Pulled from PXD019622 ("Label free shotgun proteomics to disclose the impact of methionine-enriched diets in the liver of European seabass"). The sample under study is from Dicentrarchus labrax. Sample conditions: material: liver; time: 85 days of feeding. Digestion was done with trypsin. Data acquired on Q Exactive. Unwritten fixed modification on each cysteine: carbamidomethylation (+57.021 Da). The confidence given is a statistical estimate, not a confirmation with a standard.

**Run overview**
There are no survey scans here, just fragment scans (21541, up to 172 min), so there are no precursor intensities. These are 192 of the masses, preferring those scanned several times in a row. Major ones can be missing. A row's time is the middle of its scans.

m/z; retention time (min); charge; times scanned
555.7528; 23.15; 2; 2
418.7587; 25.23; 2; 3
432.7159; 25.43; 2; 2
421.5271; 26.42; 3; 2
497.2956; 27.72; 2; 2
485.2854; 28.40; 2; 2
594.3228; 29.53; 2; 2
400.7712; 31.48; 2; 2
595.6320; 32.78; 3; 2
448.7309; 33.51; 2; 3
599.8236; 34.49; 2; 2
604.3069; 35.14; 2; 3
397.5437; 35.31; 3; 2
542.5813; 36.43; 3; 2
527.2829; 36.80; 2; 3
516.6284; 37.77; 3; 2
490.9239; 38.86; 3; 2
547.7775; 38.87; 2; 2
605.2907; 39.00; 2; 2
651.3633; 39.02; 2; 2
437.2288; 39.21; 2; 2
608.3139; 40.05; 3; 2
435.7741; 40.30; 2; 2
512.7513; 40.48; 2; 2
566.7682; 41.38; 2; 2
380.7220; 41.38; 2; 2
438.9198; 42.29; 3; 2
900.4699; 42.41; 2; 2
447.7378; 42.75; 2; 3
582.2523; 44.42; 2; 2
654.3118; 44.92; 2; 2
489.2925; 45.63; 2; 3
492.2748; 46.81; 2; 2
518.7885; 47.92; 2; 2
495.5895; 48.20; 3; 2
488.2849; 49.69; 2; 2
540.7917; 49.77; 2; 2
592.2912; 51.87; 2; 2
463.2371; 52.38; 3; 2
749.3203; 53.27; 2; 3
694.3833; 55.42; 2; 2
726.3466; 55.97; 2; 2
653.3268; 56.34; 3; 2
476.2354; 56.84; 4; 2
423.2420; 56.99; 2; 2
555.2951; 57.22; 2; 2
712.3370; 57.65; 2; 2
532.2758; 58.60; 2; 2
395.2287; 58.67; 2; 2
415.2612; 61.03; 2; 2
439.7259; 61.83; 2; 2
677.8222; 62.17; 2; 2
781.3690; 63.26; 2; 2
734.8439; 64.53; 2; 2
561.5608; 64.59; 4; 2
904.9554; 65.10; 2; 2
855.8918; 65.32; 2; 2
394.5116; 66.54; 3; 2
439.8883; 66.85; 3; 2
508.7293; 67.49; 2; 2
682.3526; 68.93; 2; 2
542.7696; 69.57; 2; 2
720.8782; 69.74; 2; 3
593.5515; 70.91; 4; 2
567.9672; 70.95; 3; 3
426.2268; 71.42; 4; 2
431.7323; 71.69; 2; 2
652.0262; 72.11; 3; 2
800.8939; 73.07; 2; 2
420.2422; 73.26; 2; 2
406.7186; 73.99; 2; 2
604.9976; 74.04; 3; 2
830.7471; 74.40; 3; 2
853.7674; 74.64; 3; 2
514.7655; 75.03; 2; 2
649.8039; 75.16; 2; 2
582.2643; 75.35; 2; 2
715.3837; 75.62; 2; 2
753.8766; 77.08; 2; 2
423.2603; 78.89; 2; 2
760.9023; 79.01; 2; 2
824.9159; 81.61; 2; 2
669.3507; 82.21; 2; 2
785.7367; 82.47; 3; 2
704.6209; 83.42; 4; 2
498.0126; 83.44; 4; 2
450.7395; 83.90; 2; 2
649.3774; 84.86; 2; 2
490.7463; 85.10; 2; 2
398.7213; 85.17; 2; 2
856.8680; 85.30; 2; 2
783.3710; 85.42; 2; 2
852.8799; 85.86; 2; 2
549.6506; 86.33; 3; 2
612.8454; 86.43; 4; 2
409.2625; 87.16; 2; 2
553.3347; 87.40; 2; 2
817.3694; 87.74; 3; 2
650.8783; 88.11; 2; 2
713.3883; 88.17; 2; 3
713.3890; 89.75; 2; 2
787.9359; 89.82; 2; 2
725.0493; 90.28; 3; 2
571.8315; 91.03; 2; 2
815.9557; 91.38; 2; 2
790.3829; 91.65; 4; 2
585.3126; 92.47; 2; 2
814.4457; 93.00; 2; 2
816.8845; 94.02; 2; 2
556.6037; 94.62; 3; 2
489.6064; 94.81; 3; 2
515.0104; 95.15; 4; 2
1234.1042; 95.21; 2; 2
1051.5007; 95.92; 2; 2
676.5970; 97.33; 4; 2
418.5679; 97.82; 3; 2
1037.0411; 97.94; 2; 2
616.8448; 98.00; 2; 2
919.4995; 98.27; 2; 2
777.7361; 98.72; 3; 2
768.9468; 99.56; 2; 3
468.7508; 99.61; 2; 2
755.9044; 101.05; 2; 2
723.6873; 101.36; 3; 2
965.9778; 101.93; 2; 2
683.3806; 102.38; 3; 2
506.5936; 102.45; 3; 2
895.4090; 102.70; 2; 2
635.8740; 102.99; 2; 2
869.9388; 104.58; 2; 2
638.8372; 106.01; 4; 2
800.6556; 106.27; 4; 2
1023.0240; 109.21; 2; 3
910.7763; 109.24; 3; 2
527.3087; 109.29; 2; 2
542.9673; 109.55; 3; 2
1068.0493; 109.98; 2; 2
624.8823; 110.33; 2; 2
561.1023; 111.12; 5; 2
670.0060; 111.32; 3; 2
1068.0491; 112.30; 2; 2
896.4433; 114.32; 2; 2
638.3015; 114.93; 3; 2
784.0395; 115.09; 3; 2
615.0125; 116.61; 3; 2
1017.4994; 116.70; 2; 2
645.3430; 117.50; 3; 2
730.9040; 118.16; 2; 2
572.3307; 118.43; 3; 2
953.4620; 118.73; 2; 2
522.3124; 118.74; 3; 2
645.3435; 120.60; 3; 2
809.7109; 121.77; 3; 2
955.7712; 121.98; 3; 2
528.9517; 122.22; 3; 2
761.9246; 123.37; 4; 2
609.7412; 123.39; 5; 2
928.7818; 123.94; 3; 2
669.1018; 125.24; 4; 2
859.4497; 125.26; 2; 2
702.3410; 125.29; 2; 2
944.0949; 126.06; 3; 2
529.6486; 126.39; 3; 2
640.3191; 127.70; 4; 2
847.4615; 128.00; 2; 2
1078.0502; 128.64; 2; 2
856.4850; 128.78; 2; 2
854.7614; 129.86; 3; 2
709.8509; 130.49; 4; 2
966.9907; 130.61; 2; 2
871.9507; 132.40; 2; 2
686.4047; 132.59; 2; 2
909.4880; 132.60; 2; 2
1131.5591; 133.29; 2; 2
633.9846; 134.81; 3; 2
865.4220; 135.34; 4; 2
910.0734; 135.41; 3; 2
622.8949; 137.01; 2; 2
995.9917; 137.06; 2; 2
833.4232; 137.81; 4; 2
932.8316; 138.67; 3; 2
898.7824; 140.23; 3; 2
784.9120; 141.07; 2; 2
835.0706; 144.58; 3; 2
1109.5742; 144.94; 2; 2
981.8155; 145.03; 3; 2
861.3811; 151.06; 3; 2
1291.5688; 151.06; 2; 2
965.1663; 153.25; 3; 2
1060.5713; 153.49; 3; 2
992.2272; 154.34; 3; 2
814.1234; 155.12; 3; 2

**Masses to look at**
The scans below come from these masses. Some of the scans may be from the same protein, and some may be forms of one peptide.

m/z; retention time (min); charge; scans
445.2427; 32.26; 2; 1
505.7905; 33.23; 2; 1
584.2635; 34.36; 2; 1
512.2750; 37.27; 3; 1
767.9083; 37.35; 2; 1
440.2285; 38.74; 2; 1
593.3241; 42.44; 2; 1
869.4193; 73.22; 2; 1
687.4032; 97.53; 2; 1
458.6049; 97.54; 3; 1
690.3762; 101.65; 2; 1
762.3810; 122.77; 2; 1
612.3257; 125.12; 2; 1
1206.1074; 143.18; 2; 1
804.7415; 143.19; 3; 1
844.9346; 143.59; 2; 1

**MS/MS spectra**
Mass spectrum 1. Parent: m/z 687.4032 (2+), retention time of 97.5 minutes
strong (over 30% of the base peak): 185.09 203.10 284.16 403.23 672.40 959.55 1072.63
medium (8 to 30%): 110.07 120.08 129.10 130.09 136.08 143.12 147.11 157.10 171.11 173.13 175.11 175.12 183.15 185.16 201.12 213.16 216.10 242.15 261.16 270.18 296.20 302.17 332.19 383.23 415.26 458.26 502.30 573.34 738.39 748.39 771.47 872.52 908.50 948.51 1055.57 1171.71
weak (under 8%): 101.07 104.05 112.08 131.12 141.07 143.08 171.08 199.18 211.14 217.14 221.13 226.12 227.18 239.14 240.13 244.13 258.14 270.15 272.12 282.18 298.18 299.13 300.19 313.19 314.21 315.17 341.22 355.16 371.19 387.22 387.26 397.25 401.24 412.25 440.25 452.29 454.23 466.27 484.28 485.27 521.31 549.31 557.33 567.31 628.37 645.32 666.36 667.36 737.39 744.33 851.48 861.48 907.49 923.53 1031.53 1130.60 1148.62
Fragment annotation: 284.16 -> b3-18; 185.09 -> b2-18; 959.55 -> y10; 403.23 -> y4; 672.40 -> y7; 203.10 -> b2; 1072.63 -> y11; 573.34 -> y6; 302.17 -> b3; 130.09 -> y1-17; 129.10 -> y1-18; 242.15 -> internal-AVA; 175.11 -> a2; 771.47 -> y8; 201.12 -> internal-TV; 185.16 -> internal-VL-28; 502.30 -> y5; 261.16 -> y2; 332.19 -> y3; 171.11 -> internal-VA; 213.16 -> internal-VL; 173.13 -> internal-TV-28; 147.11 -> y1; 143.12 -> internal-VA-28; 415.26 -> b4; 270.18 -> internal-VVA; 296.20 -> internal-TVL-18; 1171.71 -> y12; 143.08 -> internal-AA; 314.21 -> internal-TVL; 313.19 -> internal-AVAA; 244.13 -> y2-17; 341.22 -> internal-VAVA; 387.26 -> a4; 401.24 -> internal-TVLS; 397.25 -> b4-18; 300.19 -> internal-VLS; 485.27 -> y5-17; 484.28 -> b5-18; 628.37 -> y13-17^2+; 282.18 -> internal-VLS-18; 387.22 -> internal-STVV; 315.17 -> y3-17
Putative peptide: TTVLSTVVAVAANK
ID confidence: 0.99
Protein: Xanthine dehydrogenase/oxidase (A0A8C4EW54)

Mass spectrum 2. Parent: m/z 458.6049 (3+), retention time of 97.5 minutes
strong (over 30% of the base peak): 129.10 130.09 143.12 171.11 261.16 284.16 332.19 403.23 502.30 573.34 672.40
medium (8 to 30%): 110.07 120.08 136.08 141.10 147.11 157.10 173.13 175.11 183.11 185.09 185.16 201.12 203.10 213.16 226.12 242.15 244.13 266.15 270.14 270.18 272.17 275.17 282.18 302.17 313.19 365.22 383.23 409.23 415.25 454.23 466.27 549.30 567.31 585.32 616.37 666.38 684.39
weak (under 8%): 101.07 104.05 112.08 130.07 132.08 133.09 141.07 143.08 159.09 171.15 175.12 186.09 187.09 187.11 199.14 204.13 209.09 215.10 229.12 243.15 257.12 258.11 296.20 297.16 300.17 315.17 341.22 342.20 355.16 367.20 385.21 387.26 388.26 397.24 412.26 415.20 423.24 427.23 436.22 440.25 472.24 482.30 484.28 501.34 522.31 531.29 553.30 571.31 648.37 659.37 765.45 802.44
Same neutral mass as scan 1, in a different charge state and at about the same time. Shared peaks include scan 1's b4, y1, y2, y3, y4, y5, y6 and y7.
Fragment annotation: 573.34 -> y6; 403.23 -> y4; 502.30 -> y5; 129.10 -> y1-18; 284.16 -> b3-18; 261.16 -> y2; 672.40 -> y7; 143.12 -> internal-VA-28; 332.19 -> y3; 171.11 -> internal-VA; 130.09 -> y1-17; 302.17 -> b3; 147.11 -> y1; 242.15 -> internal-AVA; 244.13 -> y2-17; 175.11 -> a2; 415.25 -> b4; 185.09 -> b2-18; 185.16 -> internal-VL-28; 585.32 -> b6-18; 203.10 -> b2; 684.39 -> b7-18; 201.12 -> internal-TV; 313.19 -> internal-AVAA; 173.13 -> internal-TV-28; 213.16 -> internal-VL; 270.18 -> internal-VVA; 183.11 -> internal-TV-18; 484.28 -> b5-18; 243.15 -> y2-18; 257.12 -> internal-AAN; 143.08 -> internal-AA; 315.17 -> y3-17; 199.14 -> internal-VV; 397.24 -> b4-18; 171.15 -> internal-VV-28; 186.09 -> internal-AN; 341.22 -> internal-VAVA; 387.26 -> a4
Putative peptide: TTVLSTVVAVAANK
ID confidence: 0.99
Protein: Xanthine dehydrogenase/oxidase (A0A8C4EW54)

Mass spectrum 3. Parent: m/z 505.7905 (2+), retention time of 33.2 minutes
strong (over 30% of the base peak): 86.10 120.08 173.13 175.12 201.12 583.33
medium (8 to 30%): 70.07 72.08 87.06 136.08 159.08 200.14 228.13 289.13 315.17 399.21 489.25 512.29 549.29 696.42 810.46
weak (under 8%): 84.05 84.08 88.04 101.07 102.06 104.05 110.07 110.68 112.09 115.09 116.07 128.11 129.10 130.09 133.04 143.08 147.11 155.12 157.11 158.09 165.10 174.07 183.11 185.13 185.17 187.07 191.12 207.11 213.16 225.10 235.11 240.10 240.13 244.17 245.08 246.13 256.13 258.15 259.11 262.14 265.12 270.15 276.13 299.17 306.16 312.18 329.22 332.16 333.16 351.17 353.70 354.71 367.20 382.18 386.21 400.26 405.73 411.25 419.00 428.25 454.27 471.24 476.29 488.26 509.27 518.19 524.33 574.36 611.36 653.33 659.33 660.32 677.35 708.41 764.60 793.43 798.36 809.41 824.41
Fragment annotation: 173.13 -> a2; 86.10 -> imm L/I; 175.12 -> y1; 201.12 -> b2; 583.33 -> y5; 315.17 -> b3; 512.29 -> y4; 399.21 -> y3; 810.46 -> y7; 87.06 -> imm N; 200.14 -> internal-IN-28; 228.13 -> internal-IN; 696.42 -> y6; 158.09 -> y1-17; 312.18 -> y2; 299.17 -> internal-NLA; 183.11 -> b2-18; 110.07 -> imm H; 793.43 -> y7-17; 112.09 -> imm R-17; 428.25 -> b4; 185.13 -> internal-LA; 405.73 -> y7^2+; 157.11 -> y1-18; 400.26 -> a4; 382.18 -> y3-17; 225.10 -> internal-SH
Putative peptide: SINLALSHR
ID confidence: 0.99
Protein: Kynurenine 3-monooxygenase (KMO, A0A8C4GT33)

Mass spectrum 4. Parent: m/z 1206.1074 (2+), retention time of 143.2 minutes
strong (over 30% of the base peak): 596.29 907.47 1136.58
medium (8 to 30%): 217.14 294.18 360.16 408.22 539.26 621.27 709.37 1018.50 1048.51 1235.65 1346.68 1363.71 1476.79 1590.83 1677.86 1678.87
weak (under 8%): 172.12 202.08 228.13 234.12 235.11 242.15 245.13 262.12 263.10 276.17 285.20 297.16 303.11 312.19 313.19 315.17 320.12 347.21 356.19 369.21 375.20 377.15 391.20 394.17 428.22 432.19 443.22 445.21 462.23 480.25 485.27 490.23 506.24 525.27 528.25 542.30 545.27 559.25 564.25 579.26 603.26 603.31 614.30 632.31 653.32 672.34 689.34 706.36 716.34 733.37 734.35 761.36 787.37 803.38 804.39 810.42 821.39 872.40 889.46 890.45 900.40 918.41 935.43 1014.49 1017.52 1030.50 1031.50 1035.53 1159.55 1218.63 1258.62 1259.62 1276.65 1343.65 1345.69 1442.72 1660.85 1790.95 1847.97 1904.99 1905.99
Fragment annotation: 907.47 -> y8; 596.29 -> y5; 1136.58 -> y10; 1235.65 -> y11; 360.16 -> b3; 709.37 -> y6; 408.22 -> y3; 1018.50 -> y9-17; 1678.87 -> y15 isotope; 1363.71 -> y12; 1677.86 -> y15; 1346.68 -> y12-17; 294.18 -> y2; 217.14 -> a2; 621.27 -> b6; 1048.51 -> b10; 1476.79 -> y13; 539.26 -> y4; 1590.83 -> y14; 890.45 -> y8-17; 391.20 -> y3-17; 889.46 -> y8-18; 734.35 -> b7; 377.15 -> internal-DFGG; 262.12 -> internal-NF; 614.30 -> internal-PTIGMN; 810.42 -> y7; 315.17 -> internal-LSN; 706.36 -> a7; 303.11 -> internal-GMN; 245.13 -> b2; 1035.53 -> y9; 228.13 -> internal-NL; 1017.52 -> y9-18; 1031.50 -> b10-18 isotope; 821.39 -> b8; 1905.99 -> y18 isotope; 935.43 -> b9; 320.12 -> internal-DFG; 1030.50 -> b10-18; 1847.97 -> y17; 579.26 -> y5-17; 1159.55 -> b11-17; 1904.99 -> y18; 234.12 -> internal-NF-28; 202.08 -> internal-SN; 716.34 -> b7-18; 1660.85 -> y15-17; 263.10 -> internal-DF; 918.41 -> b9-17; 1259.62 -> b12-17 isotope; 443.22 -> internal-SNLQ; 1345.69 -> y12-18; 375.20 -> internal-FGGL; 803.38 -> b8-18; 1258.62 -> b12-17; 1790.95 -> y16; 356.19 -> internal-NLQ; 276.17 -> y2-18; 564.25 -> b5; 312.19 -> internal-PTI; 297.16 -> internal-LSN-18; 1218.63 -> y11-17; 369.21 -> internal-PTIG; 242.15 -> internal-LQ; 235.11 -> internal-DF-28; 603.26 -> b6-18
Putative peptide: MLDFGGLSNLQVTQPTIGMNFK
ID confidence: 0.99
Protein: Small ribosomal subunit protein eS17 (LOC127351145, A0A8C4I140)

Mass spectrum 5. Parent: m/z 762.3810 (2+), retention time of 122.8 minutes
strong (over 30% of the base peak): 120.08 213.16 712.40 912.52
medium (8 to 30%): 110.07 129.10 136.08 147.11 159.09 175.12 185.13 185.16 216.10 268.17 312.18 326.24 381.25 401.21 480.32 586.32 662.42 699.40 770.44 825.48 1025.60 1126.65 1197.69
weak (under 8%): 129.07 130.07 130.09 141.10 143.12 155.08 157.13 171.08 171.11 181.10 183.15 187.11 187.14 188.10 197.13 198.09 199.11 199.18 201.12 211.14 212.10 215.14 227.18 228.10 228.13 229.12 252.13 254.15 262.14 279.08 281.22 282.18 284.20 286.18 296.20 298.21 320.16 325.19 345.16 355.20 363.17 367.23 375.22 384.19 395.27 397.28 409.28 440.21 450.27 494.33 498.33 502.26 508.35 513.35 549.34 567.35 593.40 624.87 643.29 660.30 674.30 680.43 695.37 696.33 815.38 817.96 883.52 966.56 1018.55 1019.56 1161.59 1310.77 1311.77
Fragment annotation: 120.08 -> imm F; 586.32 -> y5; 129.10 -> y1-18; 147.11 -> y1; 770.44 -> y7; 216.10 -> b2; 699.40 -> y6; 883.52 -> y8; 363.17 -> b3; 130.09 -> y1-17; 966.56 -> y9-64; 188.10 -> a2; 262.14 -> y2; 345.16 -> b3-18; 375.22 -> y3; 1161.59 -> y10; 198.09 -> b2-18
Putative peptide: NTFMM[+15.9949]IALPNLDK
ID confidence: 0.65
Also possible: NTFM[+15.9949]MIALPNLDK, probability 0.30
The site of the modification is ambiguous.
Protein: Kynurenine 3-monooxygenase (KMO, A0A8C4GT33)
Probably co-isolated: VLLATLSIPITPER (2+, m/z 761.96): 175.12 -> y1; 213.16 -> b2; 326.24 -> b3; 397.28 -> b4; 401.21 -> y3; 498.33 -> b5; 502.26 -> y4; 712.40 -> y6; 825.48 -> y7; 912.52 -> y8; 1025.60 -> y9; 1126.65 -> y10; 1197.69 -> y11; 1310.77 -> y12

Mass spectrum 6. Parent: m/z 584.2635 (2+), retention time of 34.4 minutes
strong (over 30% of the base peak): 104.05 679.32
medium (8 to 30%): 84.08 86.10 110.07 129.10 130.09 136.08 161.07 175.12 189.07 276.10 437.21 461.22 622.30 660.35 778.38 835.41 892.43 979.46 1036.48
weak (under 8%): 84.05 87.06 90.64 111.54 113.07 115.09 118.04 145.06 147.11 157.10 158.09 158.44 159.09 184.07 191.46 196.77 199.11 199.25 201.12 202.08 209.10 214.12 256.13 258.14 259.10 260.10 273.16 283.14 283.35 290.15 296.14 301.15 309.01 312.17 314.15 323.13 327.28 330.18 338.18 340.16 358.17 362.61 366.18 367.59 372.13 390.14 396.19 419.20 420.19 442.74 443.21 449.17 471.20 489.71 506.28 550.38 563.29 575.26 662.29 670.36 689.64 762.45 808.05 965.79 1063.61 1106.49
Fragment annotation: 679.32 -> y6; 104.05 -> imm M; 175.12 -> y1; 189.07 -> b2; 129.10 -> internal-GV-28; 892.43 -> y9; 622.30 -> y5; 835.41 -> y8; 778.38 -> y7; 1036.48 -> y11; 979.46 -> y10; 437.21 -> y3; 161.07 -> a2; 276.10 -> b3; 145.06 -> internal-GS; 184.07 -> internal-GSG-18; 662.29 -> y6-17; 471.20 -> b6-18; 202.08 -> internal-GSG; 420.19 -> y3-17; 158.09 -> y1-17; 575.26 -> prec-18^2+; 340.16 -> y6^2+; 259.10 -> internal-GSGG; 290.15 -> y2; 390.14 -> b5; 301.15 -> internal-SGGV; 419.20 -> y3-18; 84.05 -> imm Q-17; 214.12 -> internal-GGV; 157.10 -> internal-GV; 372.13 -> b5-18
Putative peptide: MGSGGVGGQFDR
ID confidence: 0.99
Protein: RRM domain-containing protein (hnrnpm, A0A8C4EA80)

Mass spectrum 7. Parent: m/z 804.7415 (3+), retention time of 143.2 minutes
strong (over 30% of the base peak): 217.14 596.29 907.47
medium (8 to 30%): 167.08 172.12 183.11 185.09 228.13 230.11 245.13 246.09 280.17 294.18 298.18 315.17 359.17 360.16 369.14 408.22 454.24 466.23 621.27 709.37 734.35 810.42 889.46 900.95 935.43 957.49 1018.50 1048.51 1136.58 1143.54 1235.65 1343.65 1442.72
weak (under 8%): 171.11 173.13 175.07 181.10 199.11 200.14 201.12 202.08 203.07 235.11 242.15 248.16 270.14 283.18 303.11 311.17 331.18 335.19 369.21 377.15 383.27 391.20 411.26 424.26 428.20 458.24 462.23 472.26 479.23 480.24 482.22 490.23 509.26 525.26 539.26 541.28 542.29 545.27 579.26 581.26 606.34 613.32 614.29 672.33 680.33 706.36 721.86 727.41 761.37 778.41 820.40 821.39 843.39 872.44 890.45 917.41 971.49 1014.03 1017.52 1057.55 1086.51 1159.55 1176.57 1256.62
Fragment annotation: 907.47 -> y8; 596.29 -> y5; 217.14 -> a2; 1136.58 -> y10; 360.16 -> b3; 709.37 -> y6; 1018.50 -> y9-17; 408.22 -> y3; 935.43 -> b9; 245.13 -> b2; 810.42 -> y7; 734.35 -> b7; 230.11 -> internal-TQ; 294.18 -> y2; 1048.51 -> b10; 228.13 -> internal-NL; 183.11 -> internal-LS-18; 1235.65 -> y11; 315.17 -> internal-LSN; 246.09 -> internal-MN; 454.24 -> y8^2+; 889.46 -> y8-18; 621.27 -> b6; 539.26 -> y4; 200.14 -> internal-NL-28; 202.08 -> internal-SN; 171.11 -> internal-GL; 242.15 -> internal-LQ; 201.12 -> internal-LS; 173.13 -> internal-LS-28; 181.10 -> internal-PT-18; 821.39 -> b8; 199.11 -> internal-PT; 1017.52 -> y9-18; 1176.57 -> b11; 303.11 -> internal-GMN; 579.26 -> y5-17; 1159.55 -> b11-17; 509.26 -> y9-18^2+; 391.20 -> y3-17; 706.36 -> a7; 614.29 -> internal-PTIGMN; 369.21 -> internal-PTIG; 377.15 -> internal-DFGG
Putative peptide: MLDFGGLSNLQVTQPTIGMNFK at M+1
ID confidence: 0.99
Protein: Small ribosomal subunit protein eS17 (LOC127351145, A0A8C4I140)

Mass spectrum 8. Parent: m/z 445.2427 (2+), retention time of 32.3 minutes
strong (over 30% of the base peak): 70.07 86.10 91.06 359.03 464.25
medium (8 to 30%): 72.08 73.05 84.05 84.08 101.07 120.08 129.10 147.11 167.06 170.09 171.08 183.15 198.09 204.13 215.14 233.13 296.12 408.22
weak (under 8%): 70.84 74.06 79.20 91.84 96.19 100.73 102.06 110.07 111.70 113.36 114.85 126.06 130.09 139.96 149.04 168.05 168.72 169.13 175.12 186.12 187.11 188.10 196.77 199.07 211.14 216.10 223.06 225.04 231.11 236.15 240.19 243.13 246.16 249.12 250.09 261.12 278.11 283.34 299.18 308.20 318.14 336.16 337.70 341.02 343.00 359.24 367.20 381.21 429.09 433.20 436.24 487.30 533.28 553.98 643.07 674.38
Fragment annotation: 464.25 -> y4; 86.10 -> imm L/I; 70.07 -> imm P; 204.13 -> y2; 296.12 -> b3-17; 101.07 -> a1; 129.10 -> y1-18; 147.11 -> y1; 198.09 -> b2-18; 408.22 -> b4-18; 84.05 -> imm Q-17; 84.08 -> imm K-17; 436.24 -> prec-18^2+; 367.20 -> y3; 188.10 -> a2; 130.09 -> y1-17; 381.21 -> y7^2+; 199.07 -> b2-17; 216.10 -> b2; 337.70 -> y6^2+; 186.12 -> y2-18; 318.14 -> internal-PYG; 308.20 -> internal-PIP; 674.38 -> y6; 187.11 -> y2-17
Putative peptide: QSPIPYGK
ID confidence: 0.99
Protein: Kynurenine 3-monooxygenase (KMO, A0A8C4GT33)

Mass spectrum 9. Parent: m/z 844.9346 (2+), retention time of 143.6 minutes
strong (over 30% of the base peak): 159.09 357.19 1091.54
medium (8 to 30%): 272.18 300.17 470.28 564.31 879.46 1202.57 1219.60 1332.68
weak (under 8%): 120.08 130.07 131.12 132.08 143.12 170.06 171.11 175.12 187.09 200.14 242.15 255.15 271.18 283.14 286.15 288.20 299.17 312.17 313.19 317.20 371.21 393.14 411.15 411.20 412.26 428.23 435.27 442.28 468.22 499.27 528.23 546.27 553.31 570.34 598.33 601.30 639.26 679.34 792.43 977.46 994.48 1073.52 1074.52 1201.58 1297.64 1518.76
Fragment annotation: 1091.54 -> y9; 159.09 -> imm W; 357.19 -> b3; 879.46 -> y7; 272.18 -> internal-WL-28; 564.31 -> y4; 1202.57 -> y10-17; 300.17 -> internal-WL; 1219.60 -> y10; 470.28 -> b4; 1332.68 -> y11; 428.23 -> internal-WLQ; 171.11 -> b2; 143.12 -> a2; 601.30 -> y10-18^2+; 175.12 -> y1; 994.48 -> y8; 679.34 -> y5; 1201.58 -> y10-18; 435.27 -> y3; 442.28 -> a4; 242.15 -> internal-LQ; 286.15 -> internal-VW; 1074.52 -> y9-17; 792.43 -> y6; 1073.52 -> y9-18; 598.33 -> b5; 120.08 -> imm F; 528.23 -> internal-PDSLD; 1518.76 -> y12; 546.27 -> y9^2+; 977.46 -> y8-17; 288.20 -> y2; 271.18 -> y2-17; 570.34 -> a5
Putative peptide: AVWLQPDSLDEFLR
ID confidence: 0.99
Protein: Xanthine dehydrogenase/oxidase (A0A8C4EW54)

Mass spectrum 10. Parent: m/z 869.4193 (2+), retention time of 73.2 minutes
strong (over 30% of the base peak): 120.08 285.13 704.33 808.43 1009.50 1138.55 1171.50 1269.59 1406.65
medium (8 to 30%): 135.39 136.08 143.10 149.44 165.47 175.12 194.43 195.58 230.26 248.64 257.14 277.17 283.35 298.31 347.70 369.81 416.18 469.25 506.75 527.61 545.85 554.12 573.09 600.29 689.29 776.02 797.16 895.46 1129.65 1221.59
Fragment annotation: 1138.55 -> y10; 1269.59 -> y11; 1009.50 -> y9; 120.08 -> imm F; 285.13 -> internal-FH; 1406.65 -> y12; 808.43 -> y7; 469.25 -> b4; 136.08 -> imm Y; 895.46 -> y8; 257.14 -> internal-FH-28; 600.29 -> b5; 175.12 -> y1; 416.18 -> internal-FHM
Putative peptide: ALFHMENSYSVANVR
ID confidence: 0.99
Protein: Xanthine dehydrogenase/oxidase (A0A8C4EW54)

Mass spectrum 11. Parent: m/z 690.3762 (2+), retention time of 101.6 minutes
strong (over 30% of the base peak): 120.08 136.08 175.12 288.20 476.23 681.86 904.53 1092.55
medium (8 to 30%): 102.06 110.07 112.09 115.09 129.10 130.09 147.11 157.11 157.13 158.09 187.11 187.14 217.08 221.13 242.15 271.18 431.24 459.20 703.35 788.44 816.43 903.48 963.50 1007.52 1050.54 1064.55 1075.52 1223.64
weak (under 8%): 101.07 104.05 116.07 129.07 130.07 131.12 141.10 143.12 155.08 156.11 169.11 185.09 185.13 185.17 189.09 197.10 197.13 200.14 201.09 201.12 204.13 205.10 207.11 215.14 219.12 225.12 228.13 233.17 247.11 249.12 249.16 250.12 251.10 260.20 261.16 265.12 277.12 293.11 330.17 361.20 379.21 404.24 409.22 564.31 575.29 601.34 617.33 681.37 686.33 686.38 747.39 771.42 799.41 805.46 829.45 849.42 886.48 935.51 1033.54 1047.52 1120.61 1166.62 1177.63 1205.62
Fragment annotation: 288.20 -> y2; 476.23 -> b4; 904.53 -> y7; 175.12 -> y1; 120.08 -> imm F; 1092.55 -> b9; 681.86 -> prec-17^2+; 703.35 -> b6; 816.43 -> b7; 1064.55 -> a9; 459.20 -> b4-17; 1223.64 -> y10; 271.18 -> y2-17; 157.11 -> y1-18; 963.50 -> b8; 788.44 -> y6-17; 102.06 -> imm E; 1075.52 -> b9-17; 158.09 -> y1-17; 242.15 -> internal-QL; 112.09 -> imm R-17; 1205.62 -> b10; 101.07 -> imm Q; 249.12 -> internal-FE-28; 277.12 -> internal-FE; 805.46 -> y6; 575.29 -> b5; 1177.63 -> a10; 233.17 -> internal-LF-28; 935.51 -> a8; 228.13 -> internal-VQ; 197.10 -> b2-17; 686.33 -> b6-17; 799.41 -> b7-17; 564.31 -> y4; 361.20 -> b3; 261.16 -> internal-LF; 200.14 -> internal-VQ-28; 205.10 -> internal-GF; 1166.62 -> y9; 681.37 -> prec-18^2+
Putative peptide: RGFDVQLFEIR
ID confidence: 0.99
Protein: Kynurenine 3-monooxygenase (KMO, A0A8C4GT33)

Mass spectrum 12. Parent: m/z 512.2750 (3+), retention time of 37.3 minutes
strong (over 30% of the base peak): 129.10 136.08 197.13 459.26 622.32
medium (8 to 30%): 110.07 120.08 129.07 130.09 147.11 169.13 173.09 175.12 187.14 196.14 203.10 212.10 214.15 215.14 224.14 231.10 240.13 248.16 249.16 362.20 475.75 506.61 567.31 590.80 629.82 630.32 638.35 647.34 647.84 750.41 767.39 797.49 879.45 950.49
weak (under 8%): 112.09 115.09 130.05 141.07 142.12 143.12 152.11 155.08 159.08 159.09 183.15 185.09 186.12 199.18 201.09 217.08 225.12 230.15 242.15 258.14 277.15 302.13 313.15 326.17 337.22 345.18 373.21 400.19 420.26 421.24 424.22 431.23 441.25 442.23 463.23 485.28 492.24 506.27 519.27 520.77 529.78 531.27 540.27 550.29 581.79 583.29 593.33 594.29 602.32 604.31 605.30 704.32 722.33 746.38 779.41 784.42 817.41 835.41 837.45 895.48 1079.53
Fragment annotation: 129.10 -> y1-18; 459.26 -> y4; 197.13 -> internal-LT-18; 136.08 -> imm Y; 622.32 -> y5; 590.80 -> y10^2+; 147.11 -> y1; 224.14 -> b2-18; 214.15 -> a2; 203.10 -> internal-TE-28; 750.41 -> y6; 567.31 -> b5-18; 248.16 -> y2; 130.09 -> y1-17; 950.49 -> y8; 638.35 -> b6-18; 231.10 -> internal-TE; 767.39 -> b7-18; 240.13 -> internal-EK-18; 215.14 -> internal-LT; 647.84 -> y11^2+ isotope; 187.14 -> internal-LT-28; 475.75 -> y8^2+; 879.45 -> y7; 212.10 -> internal-PN; 506.61 -> prec-18^3+ isotope; 173.09 -> y3-17^2+; 647.34 -> y11^2+; 362.20 -> y3; 302.13 -> internal-TEA; 506.27 -> prec-18^3+; 531.27 -> y9-18^2+; 225.12 -> b2-17; 441.25 -> y4-18; 337.22 -> b3-18; 442.23 -> y4-17; 1079.53 -> y9; 201.09 -> internal-EA; 345.18 -> y3-17; 313.15 -> internal-PNT; 540.27 -> y9^2+; 230.15 -> y2-18; 604.31 -> y5-18; 581.79 -> y10-18^2+; 242.15 -> b2; 529.78 -> b9-18^2+; 431.23 -> y7-18^2+; 895.48 -> b8-18; 258.14 -> internal-EK; 492.24 -> internal-AEKY; 605.30 -> y5-17
Putative peptide: QLLTEAEKYPNTK
ID confidence: 0.99
Protein: Kynurenine 3-monooxygenase (KMO, A0A8C4GT33)

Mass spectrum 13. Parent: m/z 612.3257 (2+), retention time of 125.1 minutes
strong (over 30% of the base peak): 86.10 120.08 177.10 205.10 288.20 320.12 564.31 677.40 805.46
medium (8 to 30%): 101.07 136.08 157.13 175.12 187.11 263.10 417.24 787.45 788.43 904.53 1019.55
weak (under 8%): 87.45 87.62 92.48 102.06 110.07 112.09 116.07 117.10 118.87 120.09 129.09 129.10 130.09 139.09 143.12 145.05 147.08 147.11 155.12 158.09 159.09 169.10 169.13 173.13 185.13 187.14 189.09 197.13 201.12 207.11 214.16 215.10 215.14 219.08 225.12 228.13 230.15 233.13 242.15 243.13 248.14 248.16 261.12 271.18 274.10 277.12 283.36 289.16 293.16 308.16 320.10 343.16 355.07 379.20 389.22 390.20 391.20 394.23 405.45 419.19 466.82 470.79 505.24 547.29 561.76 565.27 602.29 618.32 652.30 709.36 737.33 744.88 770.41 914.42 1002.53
Relative to scan 11, the neutral mass is about 156.10 Da lighter. The peaks in common include scan 11's y1, y2, y4, y6 and y7. Shifted by that mass: that scan's b3 to 205.10 (b2 here), b4 to 320.12 (b3 here), b5 to 419.19 (b4 here).
Fragment annotation: 177.10 -> a2; 320.12 -> b3; 120.08 -> imm F; 86.10 -> imm L/I; 805.46 -> y6; 677.40 -> y5; 205.10 -> b2; 288.20 -> y2; 564.31 -> y4; 175.12 -> y1; 187.11 -> internal-DV-28; 904.53 -> y7; 1019.55 -> y8; 788.43 -> y6-17; 417.24 -> y3; 263.10 -> internal-FD; 787.45 -> y6-18; 101.07 -> imm Q; 228.13 -> internal-VQ; 242.15 -> internal-QL; 277.12 -> internal-FE; 158.09 -> y1-17; 271.18 -> y2-17; 391.20 -> a4; 343.16 -> internal-DVQ; 215.10 -> internal-DV; 390.20 -> internal-LFE; 419.19 -> b4; 102.06 -> imm E; 547.29 -> y4-17; 394.23 -> y6-18^2+; 225.12 -> internal-EI-18; 215.14 -> internal-EI-28; 112.09 -> imm R-17; 1002.53 -> y8-17; 214.16 -> internal-QL-28; 243.13 -> internal-EI
Putative peptide: GFDVQLFEIR
ID confidence: 0.99
Protein: Kynurenine 3-monooxygenase (KMO, A0A8C4GT33)

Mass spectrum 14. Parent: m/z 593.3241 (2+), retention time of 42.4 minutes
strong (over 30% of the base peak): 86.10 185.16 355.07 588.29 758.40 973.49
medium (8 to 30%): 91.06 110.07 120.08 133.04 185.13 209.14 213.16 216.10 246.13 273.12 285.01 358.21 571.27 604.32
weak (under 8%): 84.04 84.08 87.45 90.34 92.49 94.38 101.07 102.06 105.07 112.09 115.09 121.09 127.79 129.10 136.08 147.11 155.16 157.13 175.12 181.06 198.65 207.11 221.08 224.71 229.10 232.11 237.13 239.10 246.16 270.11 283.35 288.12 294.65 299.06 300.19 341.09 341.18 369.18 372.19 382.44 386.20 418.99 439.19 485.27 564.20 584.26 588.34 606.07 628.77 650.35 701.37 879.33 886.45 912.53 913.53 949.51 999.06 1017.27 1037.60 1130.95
Fragment annotation: 588.29 -> y5; 86.10 -> imm L/I; 185.16 -> a2; 973.49 -> y9; 758.40 -> y7; 213.16 -> b2; 216.10 -> internal-SQ; 273.12 -> internal-SQG; 571.27 -> y5-17; 701.37 -> y6; 175.12 -> y1; 372.19 -> internal-VSQG; 886.45 -> y8; 386.20 -> internal-SQGI; 84.04 -> imm Q-17; 300.19 -> b3; 101.07 -> imm Q; 485.27 -> b5; 246.16 -> y2; 294.65 -> y5^2+; 112.09 -> imm R-17; 229.10 -> internal-PM
Putative peptide: IVSQGIPMNAR
ID confidence: 0.99
Protein: Kynurenine 3-monooxygenase (KMO, A0A8C4GT33)

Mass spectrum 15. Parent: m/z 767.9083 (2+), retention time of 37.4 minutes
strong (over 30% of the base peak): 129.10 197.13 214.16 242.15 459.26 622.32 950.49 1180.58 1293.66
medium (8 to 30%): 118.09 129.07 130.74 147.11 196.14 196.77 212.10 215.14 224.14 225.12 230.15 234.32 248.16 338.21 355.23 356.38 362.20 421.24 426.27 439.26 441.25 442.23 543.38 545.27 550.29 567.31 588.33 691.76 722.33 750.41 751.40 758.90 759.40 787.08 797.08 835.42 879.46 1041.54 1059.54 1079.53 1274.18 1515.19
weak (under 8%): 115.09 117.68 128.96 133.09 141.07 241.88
The same neutral mass as scan 12, at another charge and at about the same time. Shared peaks include that scan's y2, y3, y4, y5, y6, y7, y8 and y9.
Fragment annotation: 459.26 -> y4; 214.16 -> a2; 242.15 -> b2; 197.13 -> internal-LT-18; 1180.58 -> y10; 622.32 -> y5; 129.10 -> y1-18; 950.49 -> y8; 1293.66 -> y11; 759.40 -> prec-17^2+; 750.41 -> y6; 224.14 -> b2-18; 355.23 -> b3; 147.11 -> y1; 758.90 -> prec-18^2+; 439.26 -> b4-17; 1079.53 -> y9; 879.46 -> y7; 248.16 -> y2; 338.21 -> b3-17; 225.12 -> b2-17; 1059.54 -> b9-17; 215.14 -> internal-LT; 442.23 -> y4-17; 212.10 -> internal-PN; 230.15 -> y2-18; 441.25 -> y4-18; 362.20 -> y3; 567.31 -> b5-18
Putative peptide: QLLTEAEKYPNTK
ID confidence: 0.99
Protein: Kynurenine 3-monooxygenase (KMO, A0A8C4GT33)

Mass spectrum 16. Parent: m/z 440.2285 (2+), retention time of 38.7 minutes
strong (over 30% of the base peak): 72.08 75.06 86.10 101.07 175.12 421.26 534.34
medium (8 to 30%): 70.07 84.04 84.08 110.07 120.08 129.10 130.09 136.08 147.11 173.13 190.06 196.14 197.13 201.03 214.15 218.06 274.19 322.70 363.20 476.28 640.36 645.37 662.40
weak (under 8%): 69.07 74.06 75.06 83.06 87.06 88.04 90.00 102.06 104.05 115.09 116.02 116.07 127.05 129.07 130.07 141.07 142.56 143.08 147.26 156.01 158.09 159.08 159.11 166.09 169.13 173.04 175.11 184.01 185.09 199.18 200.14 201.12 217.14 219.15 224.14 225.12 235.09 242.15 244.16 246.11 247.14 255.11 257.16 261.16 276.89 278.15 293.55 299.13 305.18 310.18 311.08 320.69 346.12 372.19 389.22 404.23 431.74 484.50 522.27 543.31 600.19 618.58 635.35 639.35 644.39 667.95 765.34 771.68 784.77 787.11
Fragment annotation: 86.10 -> imm L/I; 101.07 -> imm Q; 421.26 -> y3; 175.12 -> y1; 72.08 -> imm V; 534.34 -> y4; 662.40 -> y5; 120.08 -> imm F; 218.06 -> b2; 84.04 -> imm Q-17; 190.06 -> a2; 645.37 -> y5-17; 274.19 -> y2; 346.12 -> b3; 158.09 -> y1-17; 257.16 -> y2-17; 404.23 -> y3-17; 389.22 -> internal-QIF
Putative peptide: GCQIFVR
ID confidence: 0.99
Protein: RRM domain-containing protein (hnrnpm, A0A8C4EA80)

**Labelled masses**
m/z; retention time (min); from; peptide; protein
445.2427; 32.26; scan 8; QSPIPYGK; KMO
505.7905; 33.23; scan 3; SINLALSHR; KMO
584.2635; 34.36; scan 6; MGSGGVGGQFDR; hnrnpm
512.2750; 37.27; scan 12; QLLTEAEKYPNTK; KMO
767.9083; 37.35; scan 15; QLLTEAEKYPNTK; KMO
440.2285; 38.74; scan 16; GCQIFVR; hnrnpm
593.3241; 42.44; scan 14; IVSQGIPMNAR; KMO
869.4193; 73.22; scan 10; ALFHMENSYSVANVR; Xanthine dehydrogenase/oxidase (A0A8C4EW54)
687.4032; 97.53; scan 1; TTVLSTVVAVAANK; Xanthine dehydrogenase/oxidase (A0A8C4EW54)
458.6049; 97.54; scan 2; TTVLSTVVAVAANK; Xanthine dehydrogenase/oxidase (A0A8C4EW54)
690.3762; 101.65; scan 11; RGFDVQLFEIR; KMO
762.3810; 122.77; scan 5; NTFMM[+15.9949]IALPNLDK (site uncertain); KMO
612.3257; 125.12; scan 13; GFDVQLFEIR; KMO
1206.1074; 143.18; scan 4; MLDFGGLSNLQVTQPTIGMNFK; Small ribosomal subunit protein eS17 (A0A8C4I140)
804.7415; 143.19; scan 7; MLDFGGLSNLQVTQPTIGMNFK at M+1; Small ribosomal subunit protein eS17 (A0A8C4I140)
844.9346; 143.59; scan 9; AVWLQPDSLDEFLR; Xanthine dehydrogenase/oxidase (A0A8C4EW54)

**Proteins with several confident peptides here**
- Scans 1, 2, 9 and 10: 3 peptides of Xanthine dehydrogenase/oxidase (A0A8C4EW54). These scans cover residues 218-231, 789-802 and 865-879 of its 1313 residues.
- Scans 3, 5, 8, 11, 12, 13, 14 and 15: 7 peptides of Kynurenine 3-monooxygenase (KMO, A0A8C4GT33). These scans cover residues 38-48, 61-69, 83-93, 102-109, 125-137 and 227-239 of its 489 residues.
- Scans 6 and 16: 2 peptides of RRM domain-containing protein (hnrnpm, A0A8C4EA80). These scans cover residues 586-597 and 626-632 of its 704 residues.